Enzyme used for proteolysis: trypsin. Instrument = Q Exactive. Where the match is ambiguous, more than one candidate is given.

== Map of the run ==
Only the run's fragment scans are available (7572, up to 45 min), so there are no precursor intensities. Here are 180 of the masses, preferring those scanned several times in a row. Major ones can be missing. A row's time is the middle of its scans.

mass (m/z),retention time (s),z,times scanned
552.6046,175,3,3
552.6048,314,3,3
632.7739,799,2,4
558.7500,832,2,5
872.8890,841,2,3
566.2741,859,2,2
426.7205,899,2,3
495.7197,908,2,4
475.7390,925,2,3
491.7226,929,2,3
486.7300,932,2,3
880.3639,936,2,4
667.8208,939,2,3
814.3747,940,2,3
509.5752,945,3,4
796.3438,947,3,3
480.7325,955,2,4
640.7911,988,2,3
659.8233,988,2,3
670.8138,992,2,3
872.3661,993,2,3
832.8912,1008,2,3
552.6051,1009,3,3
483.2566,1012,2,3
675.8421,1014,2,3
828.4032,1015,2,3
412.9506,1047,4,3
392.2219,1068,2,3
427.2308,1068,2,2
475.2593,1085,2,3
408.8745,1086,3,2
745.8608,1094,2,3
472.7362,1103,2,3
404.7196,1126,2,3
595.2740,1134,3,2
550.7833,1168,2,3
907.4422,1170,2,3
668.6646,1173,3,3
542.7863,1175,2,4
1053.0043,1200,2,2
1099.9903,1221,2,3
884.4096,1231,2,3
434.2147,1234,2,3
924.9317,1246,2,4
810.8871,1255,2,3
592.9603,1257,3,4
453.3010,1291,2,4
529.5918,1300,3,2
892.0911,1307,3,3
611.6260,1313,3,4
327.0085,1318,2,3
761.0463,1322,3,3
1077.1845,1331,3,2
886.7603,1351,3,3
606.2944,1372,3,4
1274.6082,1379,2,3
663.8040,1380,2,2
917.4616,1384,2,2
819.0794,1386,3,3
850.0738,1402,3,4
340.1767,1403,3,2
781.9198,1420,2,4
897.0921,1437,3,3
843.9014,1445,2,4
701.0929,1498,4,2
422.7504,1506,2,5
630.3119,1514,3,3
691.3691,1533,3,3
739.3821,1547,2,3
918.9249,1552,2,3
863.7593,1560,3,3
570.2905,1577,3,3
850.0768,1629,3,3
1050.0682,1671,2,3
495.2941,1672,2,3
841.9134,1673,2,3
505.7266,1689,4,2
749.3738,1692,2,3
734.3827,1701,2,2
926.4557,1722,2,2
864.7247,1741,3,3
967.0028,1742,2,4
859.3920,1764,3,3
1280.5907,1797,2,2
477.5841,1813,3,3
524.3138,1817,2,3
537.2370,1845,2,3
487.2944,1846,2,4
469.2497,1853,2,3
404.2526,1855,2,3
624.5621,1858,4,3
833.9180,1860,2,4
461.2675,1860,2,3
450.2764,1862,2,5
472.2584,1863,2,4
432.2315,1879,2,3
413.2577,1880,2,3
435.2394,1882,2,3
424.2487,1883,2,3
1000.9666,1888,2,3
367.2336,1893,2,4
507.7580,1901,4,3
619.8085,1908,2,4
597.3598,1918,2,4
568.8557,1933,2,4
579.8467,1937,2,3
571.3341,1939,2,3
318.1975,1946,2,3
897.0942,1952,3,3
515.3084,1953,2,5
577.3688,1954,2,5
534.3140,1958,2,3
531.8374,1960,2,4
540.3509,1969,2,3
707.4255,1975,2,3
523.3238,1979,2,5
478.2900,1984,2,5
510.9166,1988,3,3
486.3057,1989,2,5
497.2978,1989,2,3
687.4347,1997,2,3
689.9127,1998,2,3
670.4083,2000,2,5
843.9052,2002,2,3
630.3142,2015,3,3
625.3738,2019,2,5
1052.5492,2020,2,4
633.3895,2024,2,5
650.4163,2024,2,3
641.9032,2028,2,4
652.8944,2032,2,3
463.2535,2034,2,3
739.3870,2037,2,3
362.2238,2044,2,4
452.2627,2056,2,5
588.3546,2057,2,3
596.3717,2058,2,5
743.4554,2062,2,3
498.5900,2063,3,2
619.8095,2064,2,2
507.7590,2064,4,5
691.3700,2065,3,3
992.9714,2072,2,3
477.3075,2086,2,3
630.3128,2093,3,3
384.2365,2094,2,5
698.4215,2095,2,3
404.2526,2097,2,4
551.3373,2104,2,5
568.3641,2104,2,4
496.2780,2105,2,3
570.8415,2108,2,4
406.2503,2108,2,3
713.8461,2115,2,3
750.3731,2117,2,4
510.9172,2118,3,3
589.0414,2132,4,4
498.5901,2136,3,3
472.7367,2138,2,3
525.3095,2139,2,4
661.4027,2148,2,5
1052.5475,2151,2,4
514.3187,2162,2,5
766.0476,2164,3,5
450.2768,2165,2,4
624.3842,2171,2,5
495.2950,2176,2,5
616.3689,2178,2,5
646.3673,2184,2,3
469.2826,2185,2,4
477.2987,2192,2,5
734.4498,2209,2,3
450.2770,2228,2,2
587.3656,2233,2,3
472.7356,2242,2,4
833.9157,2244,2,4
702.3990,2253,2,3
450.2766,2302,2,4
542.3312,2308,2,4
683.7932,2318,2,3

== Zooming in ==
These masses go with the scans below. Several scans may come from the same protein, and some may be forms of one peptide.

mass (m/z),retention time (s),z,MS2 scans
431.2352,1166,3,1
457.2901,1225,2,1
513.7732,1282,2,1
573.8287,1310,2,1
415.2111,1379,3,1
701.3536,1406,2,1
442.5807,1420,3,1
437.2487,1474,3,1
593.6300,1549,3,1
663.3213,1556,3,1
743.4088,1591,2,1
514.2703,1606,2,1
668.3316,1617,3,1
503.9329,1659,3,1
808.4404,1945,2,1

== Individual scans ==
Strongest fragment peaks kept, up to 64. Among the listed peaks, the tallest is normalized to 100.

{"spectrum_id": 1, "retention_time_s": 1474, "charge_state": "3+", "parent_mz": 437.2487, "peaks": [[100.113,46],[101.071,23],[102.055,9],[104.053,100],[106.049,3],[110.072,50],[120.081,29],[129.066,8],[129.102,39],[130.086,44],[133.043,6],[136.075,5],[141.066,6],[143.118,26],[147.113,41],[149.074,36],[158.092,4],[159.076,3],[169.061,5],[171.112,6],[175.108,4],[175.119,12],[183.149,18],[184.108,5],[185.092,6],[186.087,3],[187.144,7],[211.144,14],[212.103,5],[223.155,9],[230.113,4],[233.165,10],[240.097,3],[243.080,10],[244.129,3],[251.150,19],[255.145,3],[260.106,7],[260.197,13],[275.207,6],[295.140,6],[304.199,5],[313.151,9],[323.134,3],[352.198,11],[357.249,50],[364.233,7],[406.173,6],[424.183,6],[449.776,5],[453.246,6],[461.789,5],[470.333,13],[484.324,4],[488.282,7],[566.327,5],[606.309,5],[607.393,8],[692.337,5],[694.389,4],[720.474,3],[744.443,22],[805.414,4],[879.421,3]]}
Likeliest peptide: MQGATTIHLPLK, 0.99
Assigned peaks: imm. Q = 101.071, imm. M = 104.053, imm. H = 110.072, int. GA = 129.066, y1-H2O = 129.102, y1-NH3 = 130.086, y1 = 147.113, int. QG-CO = 158.092, int. LP-CO = 183.149, int. QG = 186.087, int. LP = 211.144, int. GAT-H2O = 212.103, int. IH-CO = 223.155, int. GAT = 230.113, b2-NH3 = 243.080, int. IH = 251.150, b2 = 260.106, y2 = 260.197, y5^2+ = 304.199, int. TIH = 352.198, y3 = 357.249, int. IHL = 364.233, int. TTIH = 453.246, y8^2+ = 461.789, y4 = 470.333, y5 = 607.393, y6 = 720.474

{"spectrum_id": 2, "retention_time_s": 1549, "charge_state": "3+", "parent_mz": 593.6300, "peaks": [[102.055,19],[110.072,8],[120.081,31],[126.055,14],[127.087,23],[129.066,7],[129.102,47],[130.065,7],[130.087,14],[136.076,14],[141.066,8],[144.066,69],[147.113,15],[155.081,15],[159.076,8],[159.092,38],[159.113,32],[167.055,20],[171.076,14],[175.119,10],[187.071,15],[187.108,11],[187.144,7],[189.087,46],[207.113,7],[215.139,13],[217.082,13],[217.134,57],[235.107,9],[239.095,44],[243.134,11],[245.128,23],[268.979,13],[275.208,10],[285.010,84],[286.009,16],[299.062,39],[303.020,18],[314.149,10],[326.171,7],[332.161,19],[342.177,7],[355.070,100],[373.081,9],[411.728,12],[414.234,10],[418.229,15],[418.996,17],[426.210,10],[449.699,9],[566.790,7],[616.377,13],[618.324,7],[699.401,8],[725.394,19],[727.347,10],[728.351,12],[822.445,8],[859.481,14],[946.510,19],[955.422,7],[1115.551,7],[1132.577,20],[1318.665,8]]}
Likeliest peptide: DTPFSVGESGWNNLKK, 0.99
Assigned peaks: imm. E = 102.055, imm. F = 120.081, y1-H2O = 129.102, y1-NH3 = 130.087, y1 = 147.113, imm. W = 159.092, a2 = 189.087, b2 = 217.082, y2 = 275.208, int. PFS-H2O = 314.149, int. PFS = 332.161, int. NNL = 342.177, y10^2+ = 566.790, y5 = 616.377, y7 = 859.481, y8 = 946.510, y10-NH3 = 1115.551, y10 = 1132.577, y12 = 1318.665

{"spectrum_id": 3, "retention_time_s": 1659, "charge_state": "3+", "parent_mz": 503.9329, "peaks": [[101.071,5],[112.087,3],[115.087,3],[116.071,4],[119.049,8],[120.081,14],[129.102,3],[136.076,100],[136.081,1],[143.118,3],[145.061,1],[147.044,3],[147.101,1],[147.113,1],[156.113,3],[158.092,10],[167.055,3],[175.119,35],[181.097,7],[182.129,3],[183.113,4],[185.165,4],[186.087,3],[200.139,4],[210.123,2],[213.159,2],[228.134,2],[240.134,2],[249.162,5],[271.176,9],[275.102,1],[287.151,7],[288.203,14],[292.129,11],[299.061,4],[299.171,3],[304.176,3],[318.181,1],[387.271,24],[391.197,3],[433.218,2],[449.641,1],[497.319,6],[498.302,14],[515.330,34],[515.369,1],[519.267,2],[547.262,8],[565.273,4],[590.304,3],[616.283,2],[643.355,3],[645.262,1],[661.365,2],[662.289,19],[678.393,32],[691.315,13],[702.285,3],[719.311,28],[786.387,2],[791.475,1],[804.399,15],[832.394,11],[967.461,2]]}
Likeliest peptide: FRENDGLYQVLR, 0.99
Assigned peaks: imm. Q = 101.071, imm. R-NH3 = 112.087, imm. F = 120.081, imm. Y = 136.076, y1-NH3 = 158.092, y1 = 175.119, int. VL-CO = 185.165, int. QV-CO = 200.139, int. VL = 213.159, int. QV = 228.134, y2-NH3 = 271.176, b2-NH3 = 287.151, y2 = 288.203, int. YQ = 292.129, b2 = 304.176, y3 = 387.271, int. YQV = 391.197, b3 = 433.218, y4-H2O = 497.319, y4-NH3 = 498.302, y4 = 515.330, a4 = 519.267, b4 = 547.262, b5-NH3 = 645.262, y5-NH3 = 661.365, b5 = 662.289, y5 = 678.393, a6 = 691.315, b6-NH3 = 702.285, b6 = 719.311, y6 = 791.475, a7 = 804.399, b7 = 832.394

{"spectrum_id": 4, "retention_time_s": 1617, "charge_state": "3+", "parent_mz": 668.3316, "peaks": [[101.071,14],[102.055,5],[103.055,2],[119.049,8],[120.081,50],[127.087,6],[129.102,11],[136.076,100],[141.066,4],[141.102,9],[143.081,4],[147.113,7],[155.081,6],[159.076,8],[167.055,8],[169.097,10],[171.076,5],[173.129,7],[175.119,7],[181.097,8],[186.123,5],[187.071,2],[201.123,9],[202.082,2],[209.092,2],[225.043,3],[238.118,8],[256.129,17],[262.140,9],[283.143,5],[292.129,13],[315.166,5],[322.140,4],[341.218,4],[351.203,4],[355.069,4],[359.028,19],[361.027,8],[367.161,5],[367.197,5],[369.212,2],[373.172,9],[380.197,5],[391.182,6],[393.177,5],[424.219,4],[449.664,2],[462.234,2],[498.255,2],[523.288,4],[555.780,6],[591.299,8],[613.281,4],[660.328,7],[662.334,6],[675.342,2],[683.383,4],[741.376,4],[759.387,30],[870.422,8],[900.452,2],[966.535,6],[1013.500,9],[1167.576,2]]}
Likeliest peptide: LSNVTGYAFYQPASIEDK, 0.90
Assigned peaks: imm. Q = 101.071, imm. E = 102.055, imm. F = 120.081, y1-H2O = 129.102, imm. Y = 136.076, int. TG-H2O = 141.066, int. PA-CO = 141.102, y1 = 147.113, int. TG = 159.076, int. PA = 169.097, a2 = 173.129, b2 = 201.123, int. SN = 202.082, int. PAS-H2O = 238.118, int. PAS = 256.129, y2 = 262.140, int. YQ = 292.129, b3 = 315.166, int. TGY = 322.140, int. PASI = 369.212, y3-H2O = 373.172, y7^2+ = 380.197, y3 = 391.182, int. TGYA = 393.177, b5-NH3 = 498.255, y5 = 591.299, int. PASIED = 613.281, y6 = 662.334, y7-H2O = 741.376, y7 = 759.387, y8-NH3 = 870.422

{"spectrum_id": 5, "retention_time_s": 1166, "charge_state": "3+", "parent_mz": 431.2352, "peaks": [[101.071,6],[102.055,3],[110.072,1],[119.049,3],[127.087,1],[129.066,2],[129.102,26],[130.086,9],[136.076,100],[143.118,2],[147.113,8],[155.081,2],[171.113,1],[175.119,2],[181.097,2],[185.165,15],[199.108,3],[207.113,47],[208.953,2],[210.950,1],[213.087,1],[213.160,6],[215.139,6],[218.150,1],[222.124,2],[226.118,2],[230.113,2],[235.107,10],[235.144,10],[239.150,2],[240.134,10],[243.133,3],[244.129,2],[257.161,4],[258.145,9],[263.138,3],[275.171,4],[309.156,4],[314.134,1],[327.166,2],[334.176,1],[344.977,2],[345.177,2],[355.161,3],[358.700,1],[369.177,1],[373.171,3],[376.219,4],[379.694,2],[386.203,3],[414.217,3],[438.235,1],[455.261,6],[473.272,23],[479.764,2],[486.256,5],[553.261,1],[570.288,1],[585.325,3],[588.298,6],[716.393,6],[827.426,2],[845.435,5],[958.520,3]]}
Likeliest peptide: AYVLEKDPTQK, 0.99
Assigned peaks: imm. Q = 101.071, imm. E = 102.055, y1-H2O = 129.102, y1-NH3 = 130.086, imm. Y = 136.076, y1 = 147.113, int. PT-CO = 171.113, int. PT-H2O = 181.097, int. VL-CO = 185.165, int. PT = 199.108, a2 = 207.113, int. DP = 213.087, int. VL = 213.160, int. LE-CO = 215.139, int. TQ = 230.113, b2 = 235.107, int. YV-CO = 235.144, int. LE = 243.133, int. KD = 244.129, y2-H2O = 257.161, y2-NH3 = 258.145, int. YV = 263.138, y2 = 275.171, int. PTQ-H2O = 309.156, int. DPT = 314.134, int. PTQ = 327.166, b3 = 334.176, int. EKD-H2O = 355.161, y6^2+ = 358.700, int. EKD = 373.171, y3 = 376.219, y7-H2O^2+ = 414.217, y4-H2O = 455.261, y4 = 473.272, y8^2+ = 479.764, int. LEKD = 486.256, y5-H2O = 570.288, y5 = 588.298, y6 = 716.393, y7-H2O = 827.426, y7 = 845.435, y8 = 958.520

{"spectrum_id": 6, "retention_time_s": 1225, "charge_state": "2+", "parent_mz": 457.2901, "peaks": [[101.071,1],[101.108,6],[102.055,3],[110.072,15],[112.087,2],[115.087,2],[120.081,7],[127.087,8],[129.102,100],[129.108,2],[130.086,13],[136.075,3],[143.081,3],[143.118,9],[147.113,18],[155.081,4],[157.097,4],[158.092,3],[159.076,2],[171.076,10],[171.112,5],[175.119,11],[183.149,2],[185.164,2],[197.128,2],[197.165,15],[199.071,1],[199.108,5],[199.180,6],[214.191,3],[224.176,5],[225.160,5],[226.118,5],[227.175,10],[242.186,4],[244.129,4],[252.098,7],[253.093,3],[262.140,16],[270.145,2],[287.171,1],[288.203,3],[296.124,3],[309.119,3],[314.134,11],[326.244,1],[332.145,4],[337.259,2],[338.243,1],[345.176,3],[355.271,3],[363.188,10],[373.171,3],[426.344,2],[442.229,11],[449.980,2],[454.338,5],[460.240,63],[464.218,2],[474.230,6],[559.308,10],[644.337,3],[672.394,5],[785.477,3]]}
Likeliest peptide: KLIVPTDK, 0.99
Assigned peaks: a1 = 101.108, y1-H2O = 129.102, y1-NH3 = 130.086, y1 = 147.113, a2 = 214.191, b2-H2O = 224.176, b2-NH3 = 225.160, b2 = 242.186, y2-H2O = 244.129, y2 = 262.140, int. PTD-H2O = 296.124, int. PTD = 314.134, int. LIV = 326.244, b3-H2O = 337.259, b3-NH3 = 338.243, y3-H2O = 345.176, b3 = 355.271, y3 = 363.188, a4 = 426.344, y4-H2O = 442.229, b4 = 454.338, y4 = 460.240, y5 = 559.308, y6 = 672.394, y7 = 785.477

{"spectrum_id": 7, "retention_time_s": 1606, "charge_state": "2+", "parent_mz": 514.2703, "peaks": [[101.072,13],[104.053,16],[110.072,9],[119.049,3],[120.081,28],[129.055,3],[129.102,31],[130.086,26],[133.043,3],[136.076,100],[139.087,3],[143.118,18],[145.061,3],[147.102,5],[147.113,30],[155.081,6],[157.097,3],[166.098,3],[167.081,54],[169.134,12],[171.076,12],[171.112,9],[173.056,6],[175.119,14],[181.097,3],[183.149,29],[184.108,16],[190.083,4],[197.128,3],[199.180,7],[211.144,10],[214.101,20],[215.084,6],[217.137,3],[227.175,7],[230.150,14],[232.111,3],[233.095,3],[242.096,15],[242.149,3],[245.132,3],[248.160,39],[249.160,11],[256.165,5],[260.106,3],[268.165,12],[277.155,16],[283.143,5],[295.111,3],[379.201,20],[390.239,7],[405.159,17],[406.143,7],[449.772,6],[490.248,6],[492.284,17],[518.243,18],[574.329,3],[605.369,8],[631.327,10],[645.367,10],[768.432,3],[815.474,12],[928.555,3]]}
Likeliest peptide: QMYLLMTK, 0.99
Assigned peaks: a1 = 101.072, imm. M = 104.053, y1-H2O = 129.102, y1-NH3 = 130.086, imm. Y = 136.076, y1 = 147.113, int. LL-CO = 199.180, int. MT-H2O = 215.084, int. LM-CO = 217.137, int. LL = 227.175, y2-H2O = 230.150, a2 = 232.111, int. MT = 233.095, b2-H2O = 242.096, int. LM = 245.132, y2 = 248.160, int. YL-CO = 249.160, b2 = 260.106, int. YL = 277.155, int. MY = 295.111, y3 = 379.201, int. YLL = 390.239, b3-H2O = 405.159, b3-NH3 = 406.143, y4 = 492.284, b4-H2O = 518.243, y5 = 605.369, b5-H2O = 631.327, y6 = 768.432

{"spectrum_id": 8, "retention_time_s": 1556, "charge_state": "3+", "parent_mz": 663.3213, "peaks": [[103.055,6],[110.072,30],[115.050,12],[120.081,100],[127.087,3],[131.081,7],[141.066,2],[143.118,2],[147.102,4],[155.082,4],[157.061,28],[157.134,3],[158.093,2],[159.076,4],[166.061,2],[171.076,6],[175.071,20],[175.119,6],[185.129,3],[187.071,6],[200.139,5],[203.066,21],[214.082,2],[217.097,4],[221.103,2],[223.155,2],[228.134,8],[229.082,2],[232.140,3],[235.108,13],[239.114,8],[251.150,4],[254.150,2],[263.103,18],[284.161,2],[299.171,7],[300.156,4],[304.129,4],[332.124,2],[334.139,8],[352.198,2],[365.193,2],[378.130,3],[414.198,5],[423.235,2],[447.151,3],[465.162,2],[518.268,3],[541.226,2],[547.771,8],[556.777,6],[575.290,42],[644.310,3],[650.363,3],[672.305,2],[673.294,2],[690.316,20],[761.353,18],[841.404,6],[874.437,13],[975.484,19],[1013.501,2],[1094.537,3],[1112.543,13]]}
Likeliest peptide: SDFDALNIHTLAN[Deamidated]GGTQGR, 0.99
Assigned peaks: imm. H = 110.072, int. GG = 115.050, imm. F = 120.081, int. GT-CO = 131.081, int. GT-H2O = 141.066, int. AL-CO = 157.134, y1-NH3 = 158.093, int. GT = 159.076, a2 = 175.071, y1 = 175.119, int. AL = 185.129, int. DA = 187.071, int. LN-CO = 200.139, b2 = 203.066, int. HT-H2O = 221.103, int. IH-CO = 223.155, int. LN = 228.134, y2 = 232.140, int. DF-CO = 235.108, int. HT = 239.114, int. IH = 251.150, int. DF = 263.103, int. ALN = 299.171, int. DAL = 300.156, b3-H2O = 332.124, int. FDA = 334.139, int. IHT = 352.198, int. NIH = 365.193, int. DFD = 378.130, int. DALN = 414.198, int. HTLA = 423.235, b4-H2O = 447.151, b4 = 465.162, y5 = 518.268, y11-H2O^2+ = 547.771, y11^2+ = 556.777, y6 = 575.290, y7-H2O = 672.305, y7-NH3 = 673.294, y7 = 690.316, y8 = 761.353, y9 = 874.437, y10 = 975.484, y11-H2O = 1094.537, y11 = 1112.543

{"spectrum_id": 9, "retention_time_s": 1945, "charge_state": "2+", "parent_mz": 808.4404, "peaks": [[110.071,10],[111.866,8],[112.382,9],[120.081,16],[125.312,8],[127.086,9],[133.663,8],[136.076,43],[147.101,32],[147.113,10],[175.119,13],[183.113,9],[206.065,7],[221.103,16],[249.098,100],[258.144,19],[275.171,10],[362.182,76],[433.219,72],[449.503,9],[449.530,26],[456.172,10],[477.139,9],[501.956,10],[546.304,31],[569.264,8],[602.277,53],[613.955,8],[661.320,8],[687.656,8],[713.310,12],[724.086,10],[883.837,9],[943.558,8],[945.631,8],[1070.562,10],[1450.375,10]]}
Likeliest peptide: [Gln->pyro-Glu]-QHLALLLLEPDDQK, 0.99
Assigned peaks: imm. H = 110.071, y1 = 147.113, a2 = 221.103, b2 = 249.098, y2-NH3 = 258.144, y2 = 275.171, b3 = 362.182, b4 = 433.219, int. PDDQ = 456.172, b5 = 546.304, y5 = 602.277, y6-H2O = 713.310, y9 = 1070.562

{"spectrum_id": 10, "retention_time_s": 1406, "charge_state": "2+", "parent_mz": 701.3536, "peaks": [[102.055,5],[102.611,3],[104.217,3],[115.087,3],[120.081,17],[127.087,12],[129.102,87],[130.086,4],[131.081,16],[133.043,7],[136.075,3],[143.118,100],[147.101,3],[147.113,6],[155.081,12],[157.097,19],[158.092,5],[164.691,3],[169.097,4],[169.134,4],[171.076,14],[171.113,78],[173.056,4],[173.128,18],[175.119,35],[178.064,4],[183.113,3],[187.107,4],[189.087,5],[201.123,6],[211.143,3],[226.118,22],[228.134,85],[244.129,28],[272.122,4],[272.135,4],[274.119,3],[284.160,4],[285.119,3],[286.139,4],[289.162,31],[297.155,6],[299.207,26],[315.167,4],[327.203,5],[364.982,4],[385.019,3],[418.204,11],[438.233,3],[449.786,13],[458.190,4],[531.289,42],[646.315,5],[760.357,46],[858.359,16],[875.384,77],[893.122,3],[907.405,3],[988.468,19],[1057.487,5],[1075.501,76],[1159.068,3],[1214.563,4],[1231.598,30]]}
Likeliest peptide: AVGVSLN[Deamidated]NDLENR, 0.99
Assigned peaks: imm. E = 102.055, int. VG-CO = 129.102, a2 = 143.118, int. VG = 157.097, y1-NH3 = 158.092, int. VS-H2O = 169.097, b2 = 171.113, int. SL-CO = 173.128, y1 = 175.119, int. SL-H2O = 183.113, int. VS = 187.107, int. SL = 201.123, int. GVS-H2O = 226.118, b3 = 228.134, int. GVS = 244.129, y2-NH3 = 272.135, y2 = 289.162, a4 = 299.207, b4 = 327.203, y3 = 418.204, int. LN[Deamidated]ND = 458.190, y4 = 531.289, y5 = 646.315, y6 = 760.357, y7-NH3 = 858.359, y7 = 875.384, y8 = 988.468, y9-H2O = 1057.487, y9 = 1075.501, y11-NH3 = 1214.563, y11 = 1231.598

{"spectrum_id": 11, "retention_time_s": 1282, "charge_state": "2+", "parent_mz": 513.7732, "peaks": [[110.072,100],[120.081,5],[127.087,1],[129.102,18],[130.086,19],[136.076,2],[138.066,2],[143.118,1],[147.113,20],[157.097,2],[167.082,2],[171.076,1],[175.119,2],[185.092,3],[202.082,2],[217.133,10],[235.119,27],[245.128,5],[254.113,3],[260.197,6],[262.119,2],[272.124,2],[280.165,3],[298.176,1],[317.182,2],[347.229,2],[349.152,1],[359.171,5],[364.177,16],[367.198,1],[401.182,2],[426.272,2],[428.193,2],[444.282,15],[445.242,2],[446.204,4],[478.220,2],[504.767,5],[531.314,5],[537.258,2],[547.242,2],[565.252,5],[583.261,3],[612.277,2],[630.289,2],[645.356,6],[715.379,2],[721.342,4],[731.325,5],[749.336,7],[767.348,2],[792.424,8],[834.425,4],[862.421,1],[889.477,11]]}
Likeliest peptide: HPFNSPSLK, 0.99
Assigned peaks: imm. H = 110.072, imm. F = 120.081, y1-H2O = 129.102, y1-NH3 = 130.086, y1 = 147.113, int. SP-CO = 157.097, int. SP-H2O = 167.082, int. SP = 185.092, int. NS = 202.082, int. PF-CO = 217.133, b2 = 235.119, int. PF = 245.128, int. SPS-H2O = 254.113, y2 = 260.197, int. FN = 262.119, int. SPS = 272.124, int. PSL-H2O = 280.165, int. PSL = 298.176, y3 = 347.229, int. FNS = 349.152, int. PFN = 359.171, b3-H2O = 364.177, y4-H2O = 426.272, y4 = 444.282, y8^2+ = 445.242, int. PFNS = 446.204, b4-H2O = 478.220, prec-H2O^2+ = 504.767, y5 = 531.314, b5-H2O = 565.252, b5 = 583.261, int. PFNSPS = 630.289, y6 = 645.356, b7-H2O = 749.336, b7 = 767.348, y7 = 792.424, b8-H2O = 862.421, y8 = 889.477

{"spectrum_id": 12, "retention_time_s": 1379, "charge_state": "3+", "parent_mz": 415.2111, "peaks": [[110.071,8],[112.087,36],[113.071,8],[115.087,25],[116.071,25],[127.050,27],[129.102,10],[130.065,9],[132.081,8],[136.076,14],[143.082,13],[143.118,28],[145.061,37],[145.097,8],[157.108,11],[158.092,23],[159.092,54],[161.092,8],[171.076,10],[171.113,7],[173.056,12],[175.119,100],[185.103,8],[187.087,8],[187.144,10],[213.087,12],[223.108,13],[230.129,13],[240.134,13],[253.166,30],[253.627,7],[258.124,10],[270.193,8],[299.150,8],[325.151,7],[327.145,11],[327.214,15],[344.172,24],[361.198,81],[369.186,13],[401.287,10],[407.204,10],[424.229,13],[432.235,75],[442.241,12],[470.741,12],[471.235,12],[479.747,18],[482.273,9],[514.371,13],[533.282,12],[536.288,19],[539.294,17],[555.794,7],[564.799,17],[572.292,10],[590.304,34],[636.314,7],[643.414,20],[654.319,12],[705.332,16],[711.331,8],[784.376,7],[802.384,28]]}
Likeliest peptide: DGLRPDGTAWR, 0.99
Assigned peaks: imm. R-NH3 = 112.087, int. GL-CO = 143.118, a2 = 145.061, y1-H2O = 157.108, y1-NH3 = 158.092, imm. W = 159.092, int. GL = 171.113, b2 = 173.056, y1 = 175.119, int. PD = 213.087, int. AW-CO = 230.129, int. AW = 258.124, int. LR = 270.193, int. GLR = 327.214, y2-NH3 = 344.172, y2 = 361.198, int. RPD = 369.186, b4-H2O = 424.229, y3 = 432.235, b4 = 442.241, y8-H2O^2+ = 470.741, y8-NH3^2+ = 471.235, y8^2+ = 479.747, int. LRPD = 482.273, y4 = 533.282, y9^2+ = 536.288, b5 = 539.294, y10-H2O^2+ = 555.794, y10^2+ = 564.799, y5-H2O = 572.292, y5 = 590.304, b6-H2O = 636.314, b6 = 654.319, y6 = 705.332, y7-H2O = 784.376, y7 = 802.384

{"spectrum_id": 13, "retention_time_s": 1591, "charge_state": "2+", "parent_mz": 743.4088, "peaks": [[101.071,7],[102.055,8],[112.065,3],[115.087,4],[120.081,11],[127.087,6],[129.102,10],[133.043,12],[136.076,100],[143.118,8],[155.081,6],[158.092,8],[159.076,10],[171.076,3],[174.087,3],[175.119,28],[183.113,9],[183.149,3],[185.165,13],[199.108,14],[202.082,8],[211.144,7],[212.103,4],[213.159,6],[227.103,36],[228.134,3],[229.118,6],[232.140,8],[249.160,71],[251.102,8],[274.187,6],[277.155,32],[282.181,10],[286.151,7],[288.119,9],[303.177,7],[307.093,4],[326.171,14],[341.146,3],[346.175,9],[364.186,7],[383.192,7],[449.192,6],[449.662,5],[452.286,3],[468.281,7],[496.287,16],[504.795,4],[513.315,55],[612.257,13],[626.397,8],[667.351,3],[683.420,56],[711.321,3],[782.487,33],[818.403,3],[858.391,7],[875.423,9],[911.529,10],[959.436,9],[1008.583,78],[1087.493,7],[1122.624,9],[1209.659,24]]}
Likeliest peptide: IYSNPEVGLPLAGR, 0.99
Assigned peaks: imm. E = 102.055, imm. Y = 136.076, y1-NH3 = 158.092, int. SN-CO = 174.087, y1 = 175.119, int. LP-CO = 183.149, int. PE-CO = 199.108, int. SN = 202.082, int. LP = 211.144, int. NP = 212.103, int. PE = 227.103, int. EV = 229.118, y2 = 232.140, a2 = 249.160, int. YS = 251.102, b2 = 277.155, int. PLA = 282.181, y3-NH3 = 286.151, y3 = 303.177, int. PEV = 326.171, int. NPE = 341.146, b3-H2O = 346.175, b3 = 364.186, int. PEVG = 383.192, y5-NH3 = 496.287, y10^2+ = 504.795, y5 = 513.315, y6 = 626.397, y7 = 683.420, y8 = 782.487, y9 = 911.529, y10 = 1008.583, y11 = 1122.624, y12 = 1209.659

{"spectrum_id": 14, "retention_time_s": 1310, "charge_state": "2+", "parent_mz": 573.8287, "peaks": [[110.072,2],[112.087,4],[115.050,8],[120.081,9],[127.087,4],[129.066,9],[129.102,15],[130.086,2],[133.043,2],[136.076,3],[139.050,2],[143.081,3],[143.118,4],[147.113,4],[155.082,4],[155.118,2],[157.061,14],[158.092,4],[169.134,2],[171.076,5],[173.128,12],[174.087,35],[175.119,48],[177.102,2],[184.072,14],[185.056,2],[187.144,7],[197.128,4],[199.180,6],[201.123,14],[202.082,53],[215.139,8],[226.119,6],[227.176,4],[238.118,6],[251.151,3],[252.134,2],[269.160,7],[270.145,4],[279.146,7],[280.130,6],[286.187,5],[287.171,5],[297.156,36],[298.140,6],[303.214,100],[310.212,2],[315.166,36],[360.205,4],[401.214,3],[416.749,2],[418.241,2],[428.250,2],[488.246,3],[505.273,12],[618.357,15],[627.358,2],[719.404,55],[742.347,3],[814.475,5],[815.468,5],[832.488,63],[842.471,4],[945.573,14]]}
Likeliest peptide: NSILTLSDKR, 0.99
Assigned peaks: imm. R-NH3 = 112.087, y1-NH3 = 158.092, int. SI-CO = 173.128, a2 = 174.087, y1 = 175.119, b2-H2O = 184.072, b2-NH3 = 185.056, int. LT-CO = 187.144, int. LT-H2O = 197.128, int. IL-CO = 199.180, int. SI = 201.123, b2 = 202.082, int. LT = 215.139, int. IL = 227.176, y2-NH3 = 286.187, a3 = 287.171, b3-H2O = 297.156, b3-NH3 = 298.140, y2 = 303.214, b3 = 315.166, y6^2+ = 360.205, y3-NH3 = 401.214, y7^2+ = 416.749, y3 = 418.241, b4 = 428.250, y4-NH3 = 488.246, y4 = 505.273, y5 = 618.357, y6 = 719.404, y7-H2O = 814.475, y7-NH3 = 815.468, y7 = 832.488, y8 = 945.573

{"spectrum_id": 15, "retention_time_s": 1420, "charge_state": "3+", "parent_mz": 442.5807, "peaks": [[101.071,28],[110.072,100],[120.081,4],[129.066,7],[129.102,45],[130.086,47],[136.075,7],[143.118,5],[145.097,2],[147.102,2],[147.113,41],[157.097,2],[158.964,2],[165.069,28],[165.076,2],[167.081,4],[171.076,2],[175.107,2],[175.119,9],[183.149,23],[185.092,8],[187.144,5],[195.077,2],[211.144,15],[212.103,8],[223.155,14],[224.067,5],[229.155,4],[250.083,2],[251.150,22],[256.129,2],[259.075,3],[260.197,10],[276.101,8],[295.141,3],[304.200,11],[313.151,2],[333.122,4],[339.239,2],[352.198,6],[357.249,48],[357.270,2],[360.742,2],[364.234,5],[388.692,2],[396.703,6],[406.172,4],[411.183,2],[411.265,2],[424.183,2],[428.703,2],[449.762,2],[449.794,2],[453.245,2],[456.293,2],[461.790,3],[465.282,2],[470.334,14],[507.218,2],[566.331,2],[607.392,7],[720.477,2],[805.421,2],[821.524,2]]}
Against scan 1, this peptide measures about 16.00 Da heavier. Recurring here: that scan's y1, y2, y3, y4, y5, y5^2+, y6 and y8^2+. Moved by the same mass: scan 1's b2 to 276.101.
Likeliest peptide: M[Oxidation]QGATTIHLPLK, 0.99
Assigned peaks: imm. Q = 101.071, imm. H = 110.072, int. GA = 129.066, y1-H2O = 129.102, y1-NH3 = 130.086, y1 = 147.113, int. LP-CO = 183.149, int. LP = 211.144, b2-CH4SO = 212.103, int. IH-CO = 223.155, int. IH = 251.150, b2-NH3 = 259.075, y2 = 260.197, b2 = 276.101, y5^2+ = 304.200, b3 = 333.122, y3-H2O = 339.239, int. TIH = 352.198, y3 = 357.249, y6^2+ = 360.742, int. IHL = 364.234, y7^2+ = 411.265, b8^2+ = 428.703, int. TTIH = 453.245, y8^2+ = 461.790, int. TIHL = 465.282, y4 = 470.334, y5 = 607.392, y6 = 720.477, y7 = 821.524

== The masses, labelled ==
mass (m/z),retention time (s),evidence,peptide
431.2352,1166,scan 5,AYVLEKDPTQK
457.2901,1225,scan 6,KLIVPTDK
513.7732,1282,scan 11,HPFNSPSLK
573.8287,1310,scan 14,NSILTLSDKR
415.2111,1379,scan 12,DGLRPDGTAWR
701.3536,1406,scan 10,AVGVSLN[Deamidated]NDLENR
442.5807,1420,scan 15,M[Oxidation]QGATTIHLPLK
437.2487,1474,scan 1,MQGATTIHLPLK
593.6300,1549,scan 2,DTPFSVGESGWNNLKK
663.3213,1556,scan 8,SDFDALNIHTLAN[Deamidated]GGTQGR
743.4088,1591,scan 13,IYSNPEVGLPLAGR
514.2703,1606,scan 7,QMYLLMTK
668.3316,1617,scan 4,LSNVTGYAFYQPASIEDK
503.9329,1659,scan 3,FRENDGLYQVLR
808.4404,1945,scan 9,[Gln->pyro-Glu]-QHLALLLLEPDDQK